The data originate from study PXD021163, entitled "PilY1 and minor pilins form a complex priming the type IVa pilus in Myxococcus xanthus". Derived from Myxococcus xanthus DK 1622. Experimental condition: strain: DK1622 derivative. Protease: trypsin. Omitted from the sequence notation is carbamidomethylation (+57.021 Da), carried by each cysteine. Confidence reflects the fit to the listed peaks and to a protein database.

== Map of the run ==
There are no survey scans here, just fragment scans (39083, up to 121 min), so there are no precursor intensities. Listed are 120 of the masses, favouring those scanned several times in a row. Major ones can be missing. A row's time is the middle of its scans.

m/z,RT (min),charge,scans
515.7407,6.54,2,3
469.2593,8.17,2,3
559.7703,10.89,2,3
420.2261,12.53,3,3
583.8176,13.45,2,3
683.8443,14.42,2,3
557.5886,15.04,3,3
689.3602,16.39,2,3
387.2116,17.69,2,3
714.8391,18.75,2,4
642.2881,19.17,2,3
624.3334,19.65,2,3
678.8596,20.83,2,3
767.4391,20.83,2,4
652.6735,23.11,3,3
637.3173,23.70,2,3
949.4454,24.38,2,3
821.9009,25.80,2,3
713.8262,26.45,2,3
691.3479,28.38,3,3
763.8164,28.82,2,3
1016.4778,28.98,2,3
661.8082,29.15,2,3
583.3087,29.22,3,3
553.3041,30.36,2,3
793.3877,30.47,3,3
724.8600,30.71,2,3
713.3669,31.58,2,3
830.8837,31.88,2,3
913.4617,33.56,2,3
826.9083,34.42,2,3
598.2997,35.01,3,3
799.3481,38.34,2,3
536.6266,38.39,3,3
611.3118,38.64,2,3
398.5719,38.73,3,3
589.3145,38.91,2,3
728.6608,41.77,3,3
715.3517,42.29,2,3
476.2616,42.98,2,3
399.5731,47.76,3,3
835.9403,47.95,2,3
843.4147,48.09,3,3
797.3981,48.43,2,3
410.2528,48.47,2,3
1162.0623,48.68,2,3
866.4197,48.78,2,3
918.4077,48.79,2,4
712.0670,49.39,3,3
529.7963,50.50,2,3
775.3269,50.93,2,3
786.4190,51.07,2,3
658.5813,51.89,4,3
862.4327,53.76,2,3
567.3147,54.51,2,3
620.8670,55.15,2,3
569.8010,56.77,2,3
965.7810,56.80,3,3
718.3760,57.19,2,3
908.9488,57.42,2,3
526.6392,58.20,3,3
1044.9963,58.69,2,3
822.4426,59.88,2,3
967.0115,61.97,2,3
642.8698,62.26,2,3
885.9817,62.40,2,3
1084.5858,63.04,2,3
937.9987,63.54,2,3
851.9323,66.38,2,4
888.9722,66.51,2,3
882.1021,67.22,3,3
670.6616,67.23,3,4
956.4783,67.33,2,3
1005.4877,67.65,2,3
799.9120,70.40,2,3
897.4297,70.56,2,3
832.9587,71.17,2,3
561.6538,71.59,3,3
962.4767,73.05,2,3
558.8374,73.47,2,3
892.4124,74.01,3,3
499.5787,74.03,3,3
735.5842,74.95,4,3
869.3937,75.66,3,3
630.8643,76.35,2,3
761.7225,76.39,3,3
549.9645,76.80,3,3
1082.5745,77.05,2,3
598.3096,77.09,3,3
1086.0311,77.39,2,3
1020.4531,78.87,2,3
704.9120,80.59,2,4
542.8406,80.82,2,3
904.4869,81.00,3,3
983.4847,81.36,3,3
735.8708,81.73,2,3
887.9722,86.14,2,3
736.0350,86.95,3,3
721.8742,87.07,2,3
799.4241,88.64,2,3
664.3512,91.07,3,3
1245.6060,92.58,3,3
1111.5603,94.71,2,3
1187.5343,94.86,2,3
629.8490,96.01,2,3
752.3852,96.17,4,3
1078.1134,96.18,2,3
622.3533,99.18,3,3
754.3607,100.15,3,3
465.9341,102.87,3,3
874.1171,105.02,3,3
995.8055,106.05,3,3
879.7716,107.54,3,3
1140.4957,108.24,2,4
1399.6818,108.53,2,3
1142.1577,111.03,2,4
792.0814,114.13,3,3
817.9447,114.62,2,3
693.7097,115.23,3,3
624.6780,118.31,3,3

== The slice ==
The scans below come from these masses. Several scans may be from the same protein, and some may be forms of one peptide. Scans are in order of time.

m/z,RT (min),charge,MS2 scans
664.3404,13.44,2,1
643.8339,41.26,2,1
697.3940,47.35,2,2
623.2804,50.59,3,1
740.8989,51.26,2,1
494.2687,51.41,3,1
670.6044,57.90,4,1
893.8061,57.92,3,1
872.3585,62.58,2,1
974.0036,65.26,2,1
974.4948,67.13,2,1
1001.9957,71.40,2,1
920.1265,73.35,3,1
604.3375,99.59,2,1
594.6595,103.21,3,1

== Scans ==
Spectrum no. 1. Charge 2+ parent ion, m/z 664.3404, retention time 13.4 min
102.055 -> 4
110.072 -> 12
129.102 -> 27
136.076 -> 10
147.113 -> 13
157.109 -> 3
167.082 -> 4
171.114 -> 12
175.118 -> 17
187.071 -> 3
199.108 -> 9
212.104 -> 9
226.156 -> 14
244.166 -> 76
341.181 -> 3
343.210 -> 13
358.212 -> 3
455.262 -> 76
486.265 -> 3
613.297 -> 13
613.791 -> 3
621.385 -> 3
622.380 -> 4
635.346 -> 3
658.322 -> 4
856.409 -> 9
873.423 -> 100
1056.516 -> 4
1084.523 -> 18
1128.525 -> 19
Interpretation: RVICASADPNPK 90%
Peak annotations: y1-H2O = 129.102, y1 = 147.113, int(AD) = 187.071, int(PN) = 212.104, y2-H2O = 226.156, y2 = 244.166, y3-NH3 = 341.181, y3 = 358.212, y4 = 455.262, b8 = 873.423, b10 = 1084.523

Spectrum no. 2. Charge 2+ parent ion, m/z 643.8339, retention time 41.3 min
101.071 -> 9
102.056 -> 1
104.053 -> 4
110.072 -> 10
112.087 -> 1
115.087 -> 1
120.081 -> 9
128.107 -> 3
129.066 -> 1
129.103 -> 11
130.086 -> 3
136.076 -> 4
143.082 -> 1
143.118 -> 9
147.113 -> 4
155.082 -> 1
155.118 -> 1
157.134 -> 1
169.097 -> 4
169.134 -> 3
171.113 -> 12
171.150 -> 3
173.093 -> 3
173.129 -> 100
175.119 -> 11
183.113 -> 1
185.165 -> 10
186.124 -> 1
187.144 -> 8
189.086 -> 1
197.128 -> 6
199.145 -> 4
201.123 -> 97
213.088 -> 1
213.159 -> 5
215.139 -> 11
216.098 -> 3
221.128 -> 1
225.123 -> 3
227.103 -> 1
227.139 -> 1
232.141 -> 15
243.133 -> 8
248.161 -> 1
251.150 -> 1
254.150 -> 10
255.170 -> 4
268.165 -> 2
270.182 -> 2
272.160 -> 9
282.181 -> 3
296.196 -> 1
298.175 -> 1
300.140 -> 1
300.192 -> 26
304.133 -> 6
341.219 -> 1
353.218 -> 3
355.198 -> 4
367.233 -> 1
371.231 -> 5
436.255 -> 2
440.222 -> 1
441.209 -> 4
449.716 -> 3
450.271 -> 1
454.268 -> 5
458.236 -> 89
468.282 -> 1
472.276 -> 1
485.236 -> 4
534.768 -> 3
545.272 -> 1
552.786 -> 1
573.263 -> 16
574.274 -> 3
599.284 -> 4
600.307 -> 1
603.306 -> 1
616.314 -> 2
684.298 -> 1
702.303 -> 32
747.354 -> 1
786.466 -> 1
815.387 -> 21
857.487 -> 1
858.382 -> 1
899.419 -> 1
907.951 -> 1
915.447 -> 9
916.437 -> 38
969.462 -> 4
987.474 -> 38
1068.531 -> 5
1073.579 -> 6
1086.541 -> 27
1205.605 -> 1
Interpretation: TVVATLEDPEGR 99%
Peak annotations: imm E = 102.056, imm R-NH3 = 112.087, int(VA-CO) = 143.118, int(AT-H2O) = 155.082, int(VA) = 171.113, int(VV-CO) = 171.150, int(AT) = 173.093, a2 = 173.129, y1 = 175.119, b2-H2O = 183.113, int(TL-CO) = 187.144, int(TL-H2O) = 197.128, int(VV) = 199.145, b2 = 201.123, int(DP) = 213.088, int(TL) = 215.139, int(LE-H2O) = 225.123, int(PE) = 227.103, y2 = 232.141, int(LE) = 243.133, int(VAT-H2O) = 254.150, int(VVA) = 270.182, int(VAT) = 272.160, b3-H2O = 282.181, b3 = 300.192, b4-H2O = 353.218, b4 = 371.231, y4-H2O = 440.222, y4-NH3 = 441.209, y8-H2O²⁺ = 449.716, b5-H2O = 454.268, y4 = 458.236, b5 = 472.276, y9-H2O²⁺ = 485.236, y10-H2O²⁺ = 534.768, y5 = 573.263, y6-H2O = 684.298, y6 = 702.303, y7 = 815.387, y8-NH3 = 899.419, y8 = 916.437, y9-H2O = 969.462, y9 = 987.474, y10-H2O = 1068.531, y10 = 1086.541

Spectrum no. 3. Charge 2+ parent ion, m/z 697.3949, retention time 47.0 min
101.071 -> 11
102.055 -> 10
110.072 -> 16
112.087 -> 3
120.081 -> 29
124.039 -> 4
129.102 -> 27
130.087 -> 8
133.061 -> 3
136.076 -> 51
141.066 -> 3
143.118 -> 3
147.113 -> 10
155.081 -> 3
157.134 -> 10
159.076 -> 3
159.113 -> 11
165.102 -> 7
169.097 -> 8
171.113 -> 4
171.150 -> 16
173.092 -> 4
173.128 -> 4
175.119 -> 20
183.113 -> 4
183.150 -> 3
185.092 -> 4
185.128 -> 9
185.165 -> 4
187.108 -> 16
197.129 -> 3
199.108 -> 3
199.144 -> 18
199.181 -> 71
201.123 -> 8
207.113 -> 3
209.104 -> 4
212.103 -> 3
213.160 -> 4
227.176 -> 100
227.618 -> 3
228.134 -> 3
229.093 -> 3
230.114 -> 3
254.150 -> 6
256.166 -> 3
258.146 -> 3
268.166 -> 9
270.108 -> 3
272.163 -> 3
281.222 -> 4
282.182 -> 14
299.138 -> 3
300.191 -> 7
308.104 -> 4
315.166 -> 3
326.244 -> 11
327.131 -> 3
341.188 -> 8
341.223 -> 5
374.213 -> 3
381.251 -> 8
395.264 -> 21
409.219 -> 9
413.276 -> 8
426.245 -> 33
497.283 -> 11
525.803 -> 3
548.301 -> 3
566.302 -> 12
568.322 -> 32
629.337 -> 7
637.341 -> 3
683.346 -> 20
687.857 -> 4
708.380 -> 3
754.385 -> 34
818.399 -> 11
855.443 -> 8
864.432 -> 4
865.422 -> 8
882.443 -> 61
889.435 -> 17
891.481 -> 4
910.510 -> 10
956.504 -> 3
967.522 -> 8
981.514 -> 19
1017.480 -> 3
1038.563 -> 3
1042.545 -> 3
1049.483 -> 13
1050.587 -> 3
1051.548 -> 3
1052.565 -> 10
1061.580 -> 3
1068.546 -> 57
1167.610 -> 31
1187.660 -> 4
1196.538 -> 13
Interpretation: ILVSVQADAAPGPR 99%
Peak annotations: imm Q = 101.071, imm R-NH3 = 112.087, int(PG) = 155.081, int(VS-CO) = 159.113, int(AP) = 169.097, y1 = 175.119, int(LV-CO) = 185.165, int(VS) = 187.108, a2 = 199.181, int(LV) = 213.160, b2 = 227.176, int(VQ) = 228.134, int(LVS-H2O) = 282.182, int(LVS) = 300.191, int(SVQ) = 315.166, b3 = 326.244, b4-H2O = 395.264, y4-NH3 = 409.219, b4 = 413.276, y4 = 426.245, y5 = 497.283, y6 = 568.322, y7 = 683.346, y8 = 754.385, y9-H2O = 864.432, y9-NH3 = 865.422, y9 = 882.443, y10 = 981.514, y11 = 1068.546, y12 = 1167.610

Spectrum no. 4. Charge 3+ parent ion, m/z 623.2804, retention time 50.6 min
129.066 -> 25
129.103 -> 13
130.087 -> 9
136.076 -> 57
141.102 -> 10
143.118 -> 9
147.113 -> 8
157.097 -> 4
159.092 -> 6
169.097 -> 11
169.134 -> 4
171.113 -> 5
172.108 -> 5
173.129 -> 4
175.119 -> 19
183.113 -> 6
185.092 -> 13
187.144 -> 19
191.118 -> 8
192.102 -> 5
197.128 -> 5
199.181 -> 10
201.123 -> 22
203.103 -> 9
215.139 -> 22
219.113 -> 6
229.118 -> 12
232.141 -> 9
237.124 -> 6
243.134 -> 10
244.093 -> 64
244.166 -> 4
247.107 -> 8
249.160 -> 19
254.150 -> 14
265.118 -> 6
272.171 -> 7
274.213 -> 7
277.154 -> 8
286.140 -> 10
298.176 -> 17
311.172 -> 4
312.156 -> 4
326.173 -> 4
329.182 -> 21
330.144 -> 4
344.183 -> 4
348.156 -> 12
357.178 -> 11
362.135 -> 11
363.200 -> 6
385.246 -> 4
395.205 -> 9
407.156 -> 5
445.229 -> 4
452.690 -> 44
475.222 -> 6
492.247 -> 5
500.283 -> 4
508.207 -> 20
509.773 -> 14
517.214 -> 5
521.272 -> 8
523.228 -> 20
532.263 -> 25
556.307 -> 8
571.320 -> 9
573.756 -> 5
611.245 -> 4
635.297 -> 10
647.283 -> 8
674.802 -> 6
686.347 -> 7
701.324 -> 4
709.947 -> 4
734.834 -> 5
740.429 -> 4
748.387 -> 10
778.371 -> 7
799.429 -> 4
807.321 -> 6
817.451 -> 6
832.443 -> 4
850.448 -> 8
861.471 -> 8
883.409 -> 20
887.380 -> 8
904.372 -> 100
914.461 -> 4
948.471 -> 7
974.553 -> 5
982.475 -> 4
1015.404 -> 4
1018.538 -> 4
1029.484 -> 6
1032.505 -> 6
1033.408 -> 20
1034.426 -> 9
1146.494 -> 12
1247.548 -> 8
Interpretation: GADLYTTLEPCDHYGR 99%
Peak annotations: b2 = 129.066, imm Y = 136.076, y1 = 175.119, int(TT-H2O) = 185.092, int(TL-CO) = 187.144, int(TL-H2O) = 197.128, int(DL-CO) = 201.123, int(TT) = 203.103, int(TL) = 215.139, int(DL) = 229.118, y2 = 232.141, int(YT-CO) = 237.124, int(LE) = 243.134, b3 = 244.093, int(YT-H2O) = 247.107, int(LY-CO) = 249.160, int(YT) = 265.118, int(LY) = 277.154, int(TLE-H2O) = 326.173, a4 = 329.182, int(TLE) = 344.183, b4 = 357.178, y3 = 395.205, int(TTLE) = 445.229, y7²⁺ = 452.690, y8-H2O²⁺ = 508.207, y8²⁺ = 517.214, y4 = 532.263, y9²⁺ = 573.756, y11²⁺ = 674.802, y6 = 807.321, y7 = 904.372, y8-H2O = 1015.404, y8 = 1033.408, y9 = 1146.494, y10 = 1247.548
Probably co-isolated: ATVLILGESGTGK (2+), giving y1 = 147.113, b4 = 385.246, y7 = 635.297, y8 = 748.387, y9 = 861.471, y10 = 974.553

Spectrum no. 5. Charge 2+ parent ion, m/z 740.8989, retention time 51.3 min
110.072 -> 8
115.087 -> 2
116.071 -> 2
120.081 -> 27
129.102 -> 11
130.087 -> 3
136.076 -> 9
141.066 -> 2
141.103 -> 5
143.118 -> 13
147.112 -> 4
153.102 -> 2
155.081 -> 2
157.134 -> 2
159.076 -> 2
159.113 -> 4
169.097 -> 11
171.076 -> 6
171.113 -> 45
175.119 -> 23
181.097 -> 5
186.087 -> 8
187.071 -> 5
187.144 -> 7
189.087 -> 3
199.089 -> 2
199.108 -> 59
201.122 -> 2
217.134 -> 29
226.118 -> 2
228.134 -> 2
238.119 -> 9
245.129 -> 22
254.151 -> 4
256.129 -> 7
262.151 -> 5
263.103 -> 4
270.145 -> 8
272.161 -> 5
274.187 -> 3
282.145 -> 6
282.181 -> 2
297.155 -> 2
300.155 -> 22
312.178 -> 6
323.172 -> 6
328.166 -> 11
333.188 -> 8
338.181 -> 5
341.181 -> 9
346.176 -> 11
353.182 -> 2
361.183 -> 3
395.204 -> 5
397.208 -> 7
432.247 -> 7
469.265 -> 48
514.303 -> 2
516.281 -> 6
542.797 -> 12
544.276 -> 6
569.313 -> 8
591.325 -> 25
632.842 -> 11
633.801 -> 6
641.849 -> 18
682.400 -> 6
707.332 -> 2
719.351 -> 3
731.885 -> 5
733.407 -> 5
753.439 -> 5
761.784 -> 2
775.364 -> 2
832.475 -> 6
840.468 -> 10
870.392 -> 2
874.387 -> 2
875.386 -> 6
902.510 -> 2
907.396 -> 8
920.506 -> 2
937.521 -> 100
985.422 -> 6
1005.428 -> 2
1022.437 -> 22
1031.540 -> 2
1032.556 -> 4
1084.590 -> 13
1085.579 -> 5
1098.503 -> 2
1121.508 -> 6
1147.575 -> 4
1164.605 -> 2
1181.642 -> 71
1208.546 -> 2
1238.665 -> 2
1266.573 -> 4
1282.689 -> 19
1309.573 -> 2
Interpretation: TPTPFPSALHVASR 99%
Peak annotations: imm H = 110.072, imm F = 120.081, int(SA-H2O) = 141.066, int(SA) = 159.076, a2 = 171.113, y1 = 175.119, b2-H2O = 181.097, b2 = 199.108, int(PF-CO) = 217.134, int(PSA-H2O) = 238.119, int(PF) = 245.129, int(PSA) = 256.129, y2 = 262.151, a3 = 272.161, b3-H2O = 282.145, b3 = 300.155, int(TPF-H2O) = 328.166, y3 = 333.188, int(TPF) = 346.176, int(HVAS) = 395.204, b4 = 397.208, y9²⁺ = 469.265, a5 = 516.281, y10²⁺ = 542.797, b5 = 544.276, y5 = 569.313, y11²⁺ = 591.325, y12-H2O²⁺ = 632.842, y12²⁺ = 641.849, y6 = 682.400, y7 = 753.439, y8 = 840.468, y9 = 937.521, y10 = 1084.590, y11-NH3 = 1164.605, y11 = 1181.642, y12 = 1282.689

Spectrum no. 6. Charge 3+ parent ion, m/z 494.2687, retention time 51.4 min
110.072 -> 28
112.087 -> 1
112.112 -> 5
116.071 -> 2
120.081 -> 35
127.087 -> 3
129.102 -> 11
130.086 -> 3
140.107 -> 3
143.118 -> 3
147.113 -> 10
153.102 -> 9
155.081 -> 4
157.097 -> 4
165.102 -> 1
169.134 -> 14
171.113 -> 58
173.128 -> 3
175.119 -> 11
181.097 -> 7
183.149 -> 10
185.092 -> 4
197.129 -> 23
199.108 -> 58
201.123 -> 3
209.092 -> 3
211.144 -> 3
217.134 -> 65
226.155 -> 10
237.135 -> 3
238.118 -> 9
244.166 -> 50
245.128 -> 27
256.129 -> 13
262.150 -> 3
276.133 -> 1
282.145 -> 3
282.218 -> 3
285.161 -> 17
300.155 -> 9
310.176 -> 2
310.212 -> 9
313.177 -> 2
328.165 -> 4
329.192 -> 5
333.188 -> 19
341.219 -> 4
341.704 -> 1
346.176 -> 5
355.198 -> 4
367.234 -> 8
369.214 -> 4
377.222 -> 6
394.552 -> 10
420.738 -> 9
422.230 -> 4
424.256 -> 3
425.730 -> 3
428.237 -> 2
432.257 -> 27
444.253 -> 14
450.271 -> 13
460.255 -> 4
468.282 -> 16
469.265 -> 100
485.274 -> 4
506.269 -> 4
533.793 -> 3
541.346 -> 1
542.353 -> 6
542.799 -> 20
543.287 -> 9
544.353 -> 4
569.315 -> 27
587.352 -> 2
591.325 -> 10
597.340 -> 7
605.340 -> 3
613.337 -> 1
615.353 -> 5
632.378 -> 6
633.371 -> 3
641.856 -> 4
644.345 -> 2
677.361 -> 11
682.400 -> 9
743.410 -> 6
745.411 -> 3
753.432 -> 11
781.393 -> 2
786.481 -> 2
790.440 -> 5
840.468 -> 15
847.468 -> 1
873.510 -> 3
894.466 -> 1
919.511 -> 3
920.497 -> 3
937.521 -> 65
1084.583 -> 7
Same neutral mass as scan 5, at another charge and at about the same time. Recurring here: that scan's y6, y7, y8, y9, y9²⁺, y10, y10²⁺ and y11²⁺.
Interpretation: TPTPFPSALHVASR 99%
Peak annotations: imm H = 110.072, imm R-NH3 = 112.087, imm F = 120.081, int(PS-CO) = 157.097, a2 = 171.113, y1 = 175.119, b2-H2O = 181.097, int(PS) = 185.092, b2 = 199.108, int(PF-CO) = 217.134, int(HV) = 237.135, int(PSA-H2O) = 238.118, int(PF) = 245.128, int(PSA) = 256.129, y2 = 262.150, b3-H2O = 282.145, y5²⁺ = 285.161, b3 = 300.155, int(TPF-H2O) = 328.165, y3 = 333.188, y6²⁺ = 341.704, int(TPF) = 346.176, int(PSAL) = 369.214, y7²⁺ = 377.222, y11³⁺ = 394.552, y8²⁺ = 420.738, y12³⁺ = 428.237, y4 = 432.257, y9-H2O²⁺ = 460.255, y9²⁺ = 469.265, int(PSALH) = 506.269, y10-H2O²⁺ = 533.793, y10²⁺ = 542.799, y5 = 569.315, y11²⁺ = 591.325, int(PSALHV) = 605.340, int(PFPSAL) = 613.337, y6 = 682.400, y7 = 753.432, b8-H2O = 781.393, y8 = 840.468, b9-H2O = 894.466, y9-H2O = 919.511, y9-NH3 = 920.497, y9 = 937.521, y10 = 1084.583

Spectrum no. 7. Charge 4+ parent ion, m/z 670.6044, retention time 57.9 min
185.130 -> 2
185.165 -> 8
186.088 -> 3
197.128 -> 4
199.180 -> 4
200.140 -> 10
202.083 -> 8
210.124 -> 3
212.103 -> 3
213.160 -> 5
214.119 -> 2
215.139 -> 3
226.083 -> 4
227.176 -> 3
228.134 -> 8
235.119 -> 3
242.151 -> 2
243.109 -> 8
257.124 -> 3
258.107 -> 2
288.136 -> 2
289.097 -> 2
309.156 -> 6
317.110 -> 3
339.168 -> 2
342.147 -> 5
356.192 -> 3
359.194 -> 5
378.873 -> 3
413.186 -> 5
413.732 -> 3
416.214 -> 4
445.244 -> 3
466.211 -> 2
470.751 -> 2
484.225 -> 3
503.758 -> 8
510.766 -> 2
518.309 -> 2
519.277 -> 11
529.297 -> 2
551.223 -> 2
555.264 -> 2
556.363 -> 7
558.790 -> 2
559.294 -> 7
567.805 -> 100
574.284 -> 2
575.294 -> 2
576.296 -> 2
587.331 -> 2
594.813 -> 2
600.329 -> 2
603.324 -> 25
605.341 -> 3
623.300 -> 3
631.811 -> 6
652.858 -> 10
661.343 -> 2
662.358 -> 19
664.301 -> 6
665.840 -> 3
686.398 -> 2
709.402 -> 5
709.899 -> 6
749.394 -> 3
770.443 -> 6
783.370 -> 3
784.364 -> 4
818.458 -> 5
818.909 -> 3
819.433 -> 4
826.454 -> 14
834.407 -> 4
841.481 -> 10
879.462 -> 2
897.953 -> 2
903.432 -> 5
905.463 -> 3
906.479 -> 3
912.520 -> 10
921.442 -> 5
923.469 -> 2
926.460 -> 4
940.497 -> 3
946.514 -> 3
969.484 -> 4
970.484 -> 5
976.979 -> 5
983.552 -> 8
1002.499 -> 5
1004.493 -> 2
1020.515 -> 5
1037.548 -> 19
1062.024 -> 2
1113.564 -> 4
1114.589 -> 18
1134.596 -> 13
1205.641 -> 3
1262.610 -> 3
Interpretation: NSDPHIGLSVNQLVAPPNPQRPSNK 99%
Peak annotations: int(LV-CO) = 185.165, b2 = 202.083, int(PN) = 212.103, int(LV) = 213.160, y4-H2O²⁺ = 214.119, int(PH) = 235.119, int(QL) = 242.151, int(NQ) = 243.109, int(PPN) = 309.156, b3 = 317.110, y6-H2O²⁺ = 356.192, y10³⁺ = 378.873, y7²⁺ = 413.732, y4 = 445.244, y8²⁺ = 470.751, b10²⁺ = 510.766, int(PHIGL) = 518.309, y9²⁺ = 519.277, b5 = 551.223, y10-NH3²⁺ = 559.294, y10²⁺ = 567.805, y11-NH3²⁺ = 594.813, y11²⁺ = 603.324, int(PHIGLS) = 605.341, b12-NH3²⁺ = 623.300, b12²⁺ = 631.811, y12²⁺ = 652.858, b6 = 664.301, y13²⁺ = 709.402, y13²⁺+i = 709.899, y7 = 826.454, b8 = 834.407, b9-H2O = 903.432, b9 = 921.442, y8-NH3 = 923.469, y8 = 940.497, b10-H2O = 1002.499, b10 = 1020.515, y9 = 1037.548, y10 = 1134.596, y11 = 1205.641, b12 = 1262.610

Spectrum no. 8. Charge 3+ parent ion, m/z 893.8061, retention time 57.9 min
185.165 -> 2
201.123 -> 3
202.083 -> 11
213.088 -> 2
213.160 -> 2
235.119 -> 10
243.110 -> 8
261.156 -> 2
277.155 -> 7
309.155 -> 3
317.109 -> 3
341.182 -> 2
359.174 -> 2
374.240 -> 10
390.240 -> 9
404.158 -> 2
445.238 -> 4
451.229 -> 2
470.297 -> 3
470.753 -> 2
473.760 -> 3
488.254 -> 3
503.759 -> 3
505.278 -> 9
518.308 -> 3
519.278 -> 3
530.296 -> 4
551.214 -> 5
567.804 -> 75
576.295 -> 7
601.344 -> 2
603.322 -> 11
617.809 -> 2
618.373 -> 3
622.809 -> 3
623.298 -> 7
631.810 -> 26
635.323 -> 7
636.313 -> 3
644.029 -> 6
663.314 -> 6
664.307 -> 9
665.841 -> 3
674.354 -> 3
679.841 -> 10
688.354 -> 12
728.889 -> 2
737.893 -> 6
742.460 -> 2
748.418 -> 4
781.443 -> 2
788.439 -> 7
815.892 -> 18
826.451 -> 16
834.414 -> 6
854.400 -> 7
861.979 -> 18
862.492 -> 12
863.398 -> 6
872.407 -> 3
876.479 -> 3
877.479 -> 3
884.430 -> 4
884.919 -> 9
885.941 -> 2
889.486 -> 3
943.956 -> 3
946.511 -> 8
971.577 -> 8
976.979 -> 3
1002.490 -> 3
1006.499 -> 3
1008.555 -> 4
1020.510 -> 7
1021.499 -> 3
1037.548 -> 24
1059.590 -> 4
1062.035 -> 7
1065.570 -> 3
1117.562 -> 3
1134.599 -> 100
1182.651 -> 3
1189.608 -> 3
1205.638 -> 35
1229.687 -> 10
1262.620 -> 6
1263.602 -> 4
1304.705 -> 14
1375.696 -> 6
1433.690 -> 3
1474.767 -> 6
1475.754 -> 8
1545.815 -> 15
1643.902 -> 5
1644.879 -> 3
Same neutral mass as scan 7, in a different charge state and at about the same time. Recurring here: that scan's y7, y8²⁺, y9, y9²⁺, y10, y10²⁺, y11 and y11²⁺.
Interpretation: NSDPHIGLSVNQLVAPPNPQRPSNK 99%
Peak annotations: int(LV-CO) = 185.165, int(LS) = 201.123, b2 = 202.083, int(DP) = 213.088, int(LV) = 213.160, int(PH) = 235.119, int(NQ) = 243.110, y2 = 261.156, int(PPN) = 309.155, b3 = 317.109, y4 = 445.238, y8²⁺ = 470.753, int(PHIGL) = 518.308, y9²⁺ = 519.278, b5 = 551.214, y10²⁺ = 567.804, y5 = 601.344, y11²⁺ = 603.322, b12-H2O²⁺ = 622.809, b12-NH3²⁺ = 623.298, b12²⁺ = 631.810, a6 = 636.313, b6 = 664.307, b13-NH3²⁺ = 679.841, b13²⁺ = 688.354, b14-H2O²⁺ = 728.889, b14²⁺ = 737.893, y22³⁺ = 788.439, y7 = 826.451, b8 = 834.414, b10-H2O = 1002.490, y19²⁺ = 1008.555, b10 = 1020.510, y9 = 1037.548, y10-NH3 = 1117.562, y10 = 1134.599, y11 = 1205.638, b12 = 1262.620, y12 = 1304.705, b13 = 1375.696, b14 = 1474.767, b15 = 1545.815

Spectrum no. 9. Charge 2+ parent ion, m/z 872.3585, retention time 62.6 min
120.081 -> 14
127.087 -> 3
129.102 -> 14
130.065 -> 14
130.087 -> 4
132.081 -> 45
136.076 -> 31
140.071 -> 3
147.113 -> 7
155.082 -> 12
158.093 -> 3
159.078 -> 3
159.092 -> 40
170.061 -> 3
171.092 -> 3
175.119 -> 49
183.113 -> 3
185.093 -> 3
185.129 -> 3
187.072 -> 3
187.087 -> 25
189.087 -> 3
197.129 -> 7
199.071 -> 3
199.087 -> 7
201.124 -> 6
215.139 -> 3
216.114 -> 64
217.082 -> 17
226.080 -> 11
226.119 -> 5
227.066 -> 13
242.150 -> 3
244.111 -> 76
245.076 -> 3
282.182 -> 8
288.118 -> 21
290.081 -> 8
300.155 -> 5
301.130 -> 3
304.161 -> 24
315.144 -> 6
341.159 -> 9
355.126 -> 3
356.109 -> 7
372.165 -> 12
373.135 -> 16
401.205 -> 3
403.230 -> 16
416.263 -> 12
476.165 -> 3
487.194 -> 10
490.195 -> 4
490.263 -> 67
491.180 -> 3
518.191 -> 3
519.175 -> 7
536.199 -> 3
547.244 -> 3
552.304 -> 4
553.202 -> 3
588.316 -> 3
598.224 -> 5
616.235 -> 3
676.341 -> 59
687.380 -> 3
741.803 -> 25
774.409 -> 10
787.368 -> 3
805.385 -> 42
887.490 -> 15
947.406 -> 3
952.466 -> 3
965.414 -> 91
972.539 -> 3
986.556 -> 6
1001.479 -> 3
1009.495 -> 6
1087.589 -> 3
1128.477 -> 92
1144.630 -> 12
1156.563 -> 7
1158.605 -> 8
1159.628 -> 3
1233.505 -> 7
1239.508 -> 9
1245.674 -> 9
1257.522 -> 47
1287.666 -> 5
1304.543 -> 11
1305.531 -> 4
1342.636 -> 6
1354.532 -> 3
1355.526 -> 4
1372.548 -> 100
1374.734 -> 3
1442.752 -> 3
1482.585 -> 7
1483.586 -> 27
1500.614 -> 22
Interpretation: GWQDEYCEWSVER 99%
Peak annotations: imm Y = 136.076, y1-NH3 = 158.093, imm W = 159.092, y1 = 175.119, a2 = 216.114, int(DE-CO) = 217.082, int(DE-H2O) = 227.066, b2 = 244.111, int(DE) = 245.076, int(CE) = 290.081, y2 = 304.161, int(WQ) = 315.144, int(QDE-H2O) = 355.126, b3 = 372.165, int(QDE) = 373.135, y3 = 403.230, b4 = 487.194, y4 = 490.263, int(QDEY) = 536.199, b5-H2O = 598.224, b5 = 616.235, y5 = 676.341, y11-H2O²⁺ = 741.803, y6-H2O = 787.368, y6 = 805.385, y7-H2O = 947.406, y7 = 965.414, y8 = 1128.477, y9-H2O = 1239.508, y9 = 1257.522, y10-H2O = 1354.532, y10-NH3 = 1355.526, y10 = 1372.548, y11-H2O = 1482.585, y11-NH3 = 1483.586, y11 = 1500.614
Probably co-isolated: VTVAETGTVLSVGDGIAR (2+), giving b2 = 201.124, y4 = 416.263, y7 = 687.380, y8 = 774.409, y9 = 887.490, y10 = 986.556, y12 = 1144.630, y13 = 1245.674

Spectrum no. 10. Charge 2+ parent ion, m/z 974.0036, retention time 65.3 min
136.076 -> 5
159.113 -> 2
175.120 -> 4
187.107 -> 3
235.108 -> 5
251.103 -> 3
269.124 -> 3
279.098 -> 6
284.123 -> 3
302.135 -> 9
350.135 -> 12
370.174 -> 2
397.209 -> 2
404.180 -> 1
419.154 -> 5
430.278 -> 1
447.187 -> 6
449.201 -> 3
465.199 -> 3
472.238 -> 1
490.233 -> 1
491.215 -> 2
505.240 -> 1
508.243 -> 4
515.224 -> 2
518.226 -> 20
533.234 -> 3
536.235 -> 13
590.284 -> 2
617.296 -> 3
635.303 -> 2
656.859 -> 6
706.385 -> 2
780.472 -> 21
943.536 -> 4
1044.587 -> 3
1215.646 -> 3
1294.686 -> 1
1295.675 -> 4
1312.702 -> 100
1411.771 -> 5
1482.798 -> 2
Interpretation: SVDYAVPGNTYPGPVAAIR 99%
Peak annotations: imm Y = 136.076, a2 = 159.113, y1 = 175.120, b2 = 187.107, int(YA) = 235.108, int(DY-CO) = 251.103, int(PGN) = 269.124, int(DY) = 279.098, b3-H2O = 284.123, b3 = 302.135, int(DYA) = 350.135, int(PGNT) = 370.174, y4 = 430.278, b4-H2O = 447.187, int(VDYA) = 449.201, b4 = 465.199, a5 = 508.243, b5-H2O = 518.226, int(PGNTY) = 533.234, b5 = 536.235, b6-H2O = 617.296, b6 = 635.303, y13²⁺ = 656.859, y14²⁺ = 706.385, y8 = 780.472, y9 = 943.536, y10 = 1044.587, y12 = 1215.646, y13-H2O = 1294.686, y13-NH3 = 1295.675, y13 = 1312.702, y14 = 1411.771, y15 = 1482.798

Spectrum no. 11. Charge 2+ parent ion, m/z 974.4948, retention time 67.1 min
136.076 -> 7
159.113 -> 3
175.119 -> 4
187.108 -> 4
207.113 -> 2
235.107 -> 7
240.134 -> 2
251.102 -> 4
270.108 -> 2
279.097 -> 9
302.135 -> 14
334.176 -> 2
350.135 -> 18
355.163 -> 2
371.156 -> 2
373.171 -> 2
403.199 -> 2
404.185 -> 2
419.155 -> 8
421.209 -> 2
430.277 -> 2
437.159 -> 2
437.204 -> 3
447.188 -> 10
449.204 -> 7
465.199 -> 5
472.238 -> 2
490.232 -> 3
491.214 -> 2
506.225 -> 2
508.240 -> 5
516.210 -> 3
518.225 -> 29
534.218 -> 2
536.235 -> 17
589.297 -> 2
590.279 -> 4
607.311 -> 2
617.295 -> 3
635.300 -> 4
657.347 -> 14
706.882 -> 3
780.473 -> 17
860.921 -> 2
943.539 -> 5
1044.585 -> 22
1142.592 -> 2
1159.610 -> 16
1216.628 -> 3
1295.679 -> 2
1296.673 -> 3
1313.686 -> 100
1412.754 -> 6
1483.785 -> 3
Relative to scan 10, this peptide measures about 0.98 Da heavier. Recurring here: that scan's b4, b5, b6, y1, y4, y8, y9 and y10. Shifted by that mass, divided by the ion's charge: scan 10's y12 to 1216.628, y13 to 1313.686, y13²⁺ to 657.347, y14 to 1412.754, y14²⁺ to 706.882.
Interpretation: SVDYAVPGN(deam)TYPGPVAAIR 99%
Peak annotations: imm Y = 136.076, a2 = 159.113, y1 = 175.119, b2 = 187.108, int(YA-CO) = 207.113, int(YA) = 235.107, int(DY-CO) = 251.102, int(PGN(deam)) = 270.108, int(DY) = 279.097, b3 = 302.135, int(YAV) = 334.176, int(DYA) = 350.135, int(PGN(deam)T) = 371.156, y4 = 430.277, a4 = 437.204, b4-H2O = 447.188, int(VDYA) = 449.204, b4 = 465.199, a5 = 508.240, b5-H2O = 518.225, int(PGN(deam)TY) = 534.218, b5 = 536.235, a6 = 607.311, b6-H2O = 617.295, b6 = 635.300, y13²⁺ = 657.347, y14²⁺ = 706.882, y8 = 780.473, y9 = 943.539, y10 = 1044.585, y11-NH3 = 1142.592, y11 = 1159.610, y12 = 1216.628, y13-H2O = 1295.679, y13-H2O+i = 1296.673, y13 = 1313.686, y14 = 1412.754, y15 = 1483.785

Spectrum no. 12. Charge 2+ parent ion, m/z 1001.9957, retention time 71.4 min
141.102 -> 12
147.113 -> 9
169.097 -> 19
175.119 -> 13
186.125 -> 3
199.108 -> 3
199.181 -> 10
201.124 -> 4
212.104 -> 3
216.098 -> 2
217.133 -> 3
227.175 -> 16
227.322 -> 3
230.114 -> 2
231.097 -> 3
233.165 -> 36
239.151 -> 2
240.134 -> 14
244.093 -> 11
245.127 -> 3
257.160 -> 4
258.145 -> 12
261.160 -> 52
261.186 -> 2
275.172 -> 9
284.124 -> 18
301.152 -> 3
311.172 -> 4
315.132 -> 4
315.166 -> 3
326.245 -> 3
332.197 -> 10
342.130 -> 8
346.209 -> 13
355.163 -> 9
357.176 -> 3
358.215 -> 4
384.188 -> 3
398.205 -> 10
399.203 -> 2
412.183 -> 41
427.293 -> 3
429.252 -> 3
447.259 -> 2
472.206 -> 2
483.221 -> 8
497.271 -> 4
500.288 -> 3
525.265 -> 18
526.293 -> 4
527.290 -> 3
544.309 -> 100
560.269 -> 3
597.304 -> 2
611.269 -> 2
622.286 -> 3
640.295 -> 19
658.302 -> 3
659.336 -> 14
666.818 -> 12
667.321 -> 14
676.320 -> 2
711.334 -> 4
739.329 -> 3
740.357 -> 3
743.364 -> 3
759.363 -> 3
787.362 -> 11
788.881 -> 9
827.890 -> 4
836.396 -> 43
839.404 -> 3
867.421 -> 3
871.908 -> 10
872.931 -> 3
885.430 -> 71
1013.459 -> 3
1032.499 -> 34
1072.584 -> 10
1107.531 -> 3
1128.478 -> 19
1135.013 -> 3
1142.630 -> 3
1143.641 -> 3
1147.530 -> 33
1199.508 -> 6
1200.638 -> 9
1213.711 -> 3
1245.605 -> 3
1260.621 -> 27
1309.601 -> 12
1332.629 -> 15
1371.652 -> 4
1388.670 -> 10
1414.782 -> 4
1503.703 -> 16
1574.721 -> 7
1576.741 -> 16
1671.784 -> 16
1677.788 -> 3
Interpretation: FLAPAN(deam)QIDFPEDPTAQK 99%
Peak annotations: int(AP-CO) = 141.102, y1 = 147.113, int(AP) = 169.097, int(PT) = 199.108, int(N(deam)Q-CO) = 216.098, int(FP-CO) = 217.133, a2 = 233.165, int(APA) = 240.134, int(N(deam)Q) = 244.093, int(FP) = 245.127, y2-H2O = 257.160, y2-NH3 = 258.145, b2 = 261.160, y2 = 275.172, int(PAN(deam)) = 284.124, int(TAQ) = 301.152, int(AN(deam)Q) = 315.132, b3 = 332.197, int(PED) = 342.130, y3 = 346.209, int(APAN(deam)) = 355.163, int(N(deam)QI) = 357.176, int(PTAQ) = 398.205, int(PAN(deam)Q) = 412.183, b4 = 429.252, y4 = 447.259, int(N(deam)QID) = 472.206, b5 = 500.288, int(PAN(deam)QI) = 525.265, y5-H2O = 526.293, y5-NH3 = 527.290, y5 = 544.309, b6-H2O = 597.304, int(PEDPTA) = 611.269, int(PAN(deam)QID) = 640.295, y6 = 659.336, b7 = 743.364, y15-NH3²⁺ = 827.890, y15²⁺ = 836.396, y8-H2O = 867.421, y16²⁺ = 871.908, y8 = 885.430, y9 = 1032.499, y10 = 1147.530, y11 = 1260.621, y12-NH3 = 1371.652, y12 = 1388.670, y13 = 1503.703, y14 = 1574.721, y15 = 1671.784

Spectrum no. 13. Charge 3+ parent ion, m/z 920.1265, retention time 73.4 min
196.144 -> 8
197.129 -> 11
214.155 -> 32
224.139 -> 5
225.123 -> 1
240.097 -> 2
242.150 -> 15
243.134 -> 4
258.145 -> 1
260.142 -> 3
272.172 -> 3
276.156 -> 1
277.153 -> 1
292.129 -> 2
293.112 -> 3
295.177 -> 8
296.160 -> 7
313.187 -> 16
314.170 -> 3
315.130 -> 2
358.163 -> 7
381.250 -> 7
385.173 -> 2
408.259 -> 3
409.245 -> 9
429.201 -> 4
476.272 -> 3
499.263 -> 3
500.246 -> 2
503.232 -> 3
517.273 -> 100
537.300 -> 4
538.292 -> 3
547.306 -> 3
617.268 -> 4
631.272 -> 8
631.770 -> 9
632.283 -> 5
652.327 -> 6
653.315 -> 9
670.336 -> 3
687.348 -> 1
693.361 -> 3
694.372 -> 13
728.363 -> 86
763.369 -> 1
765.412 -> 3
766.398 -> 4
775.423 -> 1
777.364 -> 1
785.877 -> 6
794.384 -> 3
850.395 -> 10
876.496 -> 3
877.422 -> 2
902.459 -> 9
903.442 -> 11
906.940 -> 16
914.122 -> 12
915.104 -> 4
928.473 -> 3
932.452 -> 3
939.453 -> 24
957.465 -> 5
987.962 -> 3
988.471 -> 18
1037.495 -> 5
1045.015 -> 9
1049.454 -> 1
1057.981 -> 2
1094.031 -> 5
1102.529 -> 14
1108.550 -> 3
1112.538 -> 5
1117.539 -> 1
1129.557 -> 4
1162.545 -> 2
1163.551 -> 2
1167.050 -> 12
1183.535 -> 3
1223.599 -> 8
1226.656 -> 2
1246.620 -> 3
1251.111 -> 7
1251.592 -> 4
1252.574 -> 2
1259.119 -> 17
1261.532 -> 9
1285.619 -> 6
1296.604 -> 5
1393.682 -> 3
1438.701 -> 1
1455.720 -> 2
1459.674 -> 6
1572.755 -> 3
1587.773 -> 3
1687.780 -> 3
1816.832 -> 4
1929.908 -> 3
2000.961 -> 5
Interpretation: QIALEDLYLEDPSTGRPVEDPSTGR 99%
Peak annotations: int(PV) = 197.129, a2 = 214.155, b2-H2O = 224.139, b2-NH3 = 225.123, b2 = 242.150, int(LE) = 243.134, int(LY) = 277.153, b3-H2O = 295.177, b3-NH3 = 296.160, b3 = 313.187, int(ALE) = 314.170, int(LED) = 358.163, b4-H2O = 408.259, b4-NH3 = 409.245, int(ALED) = 429.201, y5-H2O = 499.263, y5-NH3 = 500.246, y5 = 517.273, b5-H2O = 537.300, b5-NH3 = 538.292, b6-H2O = 652.327, b6-NH3 = 653.315, b6 = 670.336, y14²⁺ = 728.363, b7-H2O = 765.412, b7-NH3 = 766.398, y15-NH3²⁺ = 777.364, y15²⁺ = 785.877, y16²⁺ = 850.395, y17²⁺ = 906.940, parent-H2O³⁺ = 914.122, b8-H2O = 928.473, y9-H2O = 939.453, y9 = 957.465, y18²⁺ = 988.471, y19²⁺ = 1045.015, y20²⁺ = 1102.529, b20-H2O²⁺ = 1112.538, y21²⁺ = 1167.050, y22²⁺ = 1223.599, y23²⁺ = 1259.119, y14-NH3 = 1438.701, y14 = 1455.720

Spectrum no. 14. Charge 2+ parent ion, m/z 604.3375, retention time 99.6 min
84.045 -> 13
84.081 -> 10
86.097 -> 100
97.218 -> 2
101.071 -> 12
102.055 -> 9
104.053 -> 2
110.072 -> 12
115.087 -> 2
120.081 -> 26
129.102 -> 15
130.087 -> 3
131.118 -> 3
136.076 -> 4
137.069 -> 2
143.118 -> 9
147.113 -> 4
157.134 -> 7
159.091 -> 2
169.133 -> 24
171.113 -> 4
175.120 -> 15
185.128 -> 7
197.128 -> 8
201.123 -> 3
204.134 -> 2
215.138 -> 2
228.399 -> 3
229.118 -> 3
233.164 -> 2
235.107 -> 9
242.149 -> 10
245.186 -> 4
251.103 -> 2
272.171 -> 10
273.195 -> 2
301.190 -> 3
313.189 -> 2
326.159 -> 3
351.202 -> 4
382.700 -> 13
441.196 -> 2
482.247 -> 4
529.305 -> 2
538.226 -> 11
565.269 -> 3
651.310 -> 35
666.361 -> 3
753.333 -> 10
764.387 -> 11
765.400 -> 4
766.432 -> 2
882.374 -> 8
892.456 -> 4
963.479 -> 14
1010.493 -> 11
Interpretation: HGDDILLQALL 95%
Peak annotations: imm Q-NH3 = 84.045, imm L/I = 86.097, imm Q = 101.071, imm H = 110.072, int(AL-CO) = 157.134, int(AL) = 185.128, int(DI-CO) = 201.123, int(DI) = 229.118, int(LQ) = 242.149, y2 = 245.186, int(LQA) = 313.189, b6²⁺ = 326.159, b7²⁺ = 382.700, b9²⁺ = 482.247, b5 = 538.226, b6 = 651.310, b7 = 764.387, b8 = 892.456, b9 = 963.479

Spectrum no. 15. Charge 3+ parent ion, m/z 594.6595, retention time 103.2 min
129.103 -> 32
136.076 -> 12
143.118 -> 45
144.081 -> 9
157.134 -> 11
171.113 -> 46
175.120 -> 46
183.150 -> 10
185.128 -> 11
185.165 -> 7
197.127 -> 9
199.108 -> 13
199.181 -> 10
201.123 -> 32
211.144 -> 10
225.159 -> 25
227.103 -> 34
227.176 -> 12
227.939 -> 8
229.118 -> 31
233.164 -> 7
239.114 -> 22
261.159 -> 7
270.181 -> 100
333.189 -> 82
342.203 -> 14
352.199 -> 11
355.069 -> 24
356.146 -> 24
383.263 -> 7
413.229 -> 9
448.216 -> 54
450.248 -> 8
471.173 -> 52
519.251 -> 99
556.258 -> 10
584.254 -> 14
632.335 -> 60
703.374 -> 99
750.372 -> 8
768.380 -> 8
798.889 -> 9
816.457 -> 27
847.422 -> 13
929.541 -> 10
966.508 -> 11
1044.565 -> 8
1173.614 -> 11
Interpretation: GLVLPEEDLLALADTGR 99%
Peak annotations: a2 = 143.118, int(LA-CO) = 157.134, b2 = 171.113, y1 = 175.120, int(LP-CO) = 183.150, int(LA) = 185.128, int(PE-CO) = 199.108, int(LL-CO) = 199.181, int(DL-CO) = 201.123, int(LP) = 211.144, int(PE) = 227.103, int(LL) = 227.176, int(DL) = 229.118, b3 = 270.181, y3 = 333.189, int(DLL) = 342.203, int(PEE) = 356.146, b4 = 383.263, y4 = 448.216, int(PEED) = 471.173, y5 = 519.251, int(PEEDL) = 584.254, y6 = 632.335, y7 = 703.374, y8 = 816.457, y9 = 929.541, b9 = 966.508, y10 = 1044.565, y11 = 1173.614

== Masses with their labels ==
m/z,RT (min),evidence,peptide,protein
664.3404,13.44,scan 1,RVICASADPNPK,ribD
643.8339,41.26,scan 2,TVVATLEDPEGR,ribD
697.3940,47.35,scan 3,ILVSVQADAAPGPR,Uncharacterized protein (Q1D9T8)
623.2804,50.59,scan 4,GADLYTTLEPCDHYGR,ribD
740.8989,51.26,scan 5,TPTPFPSALHVASR,Uncharacterized protein (Q1D9T8)
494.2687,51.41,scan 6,TPTPFPSALHVASR,Uncharacterized protein (Q1D9T8)
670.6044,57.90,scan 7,NSDPHIGLSVNQLVAPPNPQRPSNK,Uncharacterized protein (Q1D9T8)
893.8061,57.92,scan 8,NSDPHIGLSVNQLVAPPNPQRPSNK,Uncharacterized protein (Q1D9T8)
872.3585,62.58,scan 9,GWQDEYCEWSVER,Uncharacterized protein (Q1D9T8)
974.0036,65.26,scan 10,SVDYAVPGNTYPGPVAAIR,Uncharacterized protein (Q1D9T8)
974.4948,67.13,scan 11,SVDYAVPGN(deam)TYPGPVAAIR,Uncharacterized protein (Q1D9T8)
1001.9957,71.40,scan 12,FLAPAN(deam)QIDFPEDPTAQK,Uncharacterized protein (Q1D9T8)
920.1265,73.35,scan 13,QIALEDLYLEDPSTGRPVEDPSTGR,Uncharacterized protein (Q1D9T8)
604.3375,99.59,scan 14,HGDDILLQALL,ribD
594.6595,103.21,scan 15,GLVLPEEDLLALADTGR,Uncharacterized protein (Q1D9T8)

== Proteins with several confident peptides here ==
- Scans 1, 2, 4 and 14: 4 peptides of Riboflavin biosynthesis protein RibD (ribD, Q1D347). These scans cover residues 90-105, 120-131, 267-278 and 377-387 of its 387 residues.
- Scans 3, 5, 6, 7, 8, 9, 10, 11, 12, 13 and 15: 8 peptides of Uncharacterized protein (MXAN_2365, Q1D9T8). These scans cover residues 4-21, 94-110, 141-153, 195-219, 287-311, 508-540 and 552-565 of its 565 residues.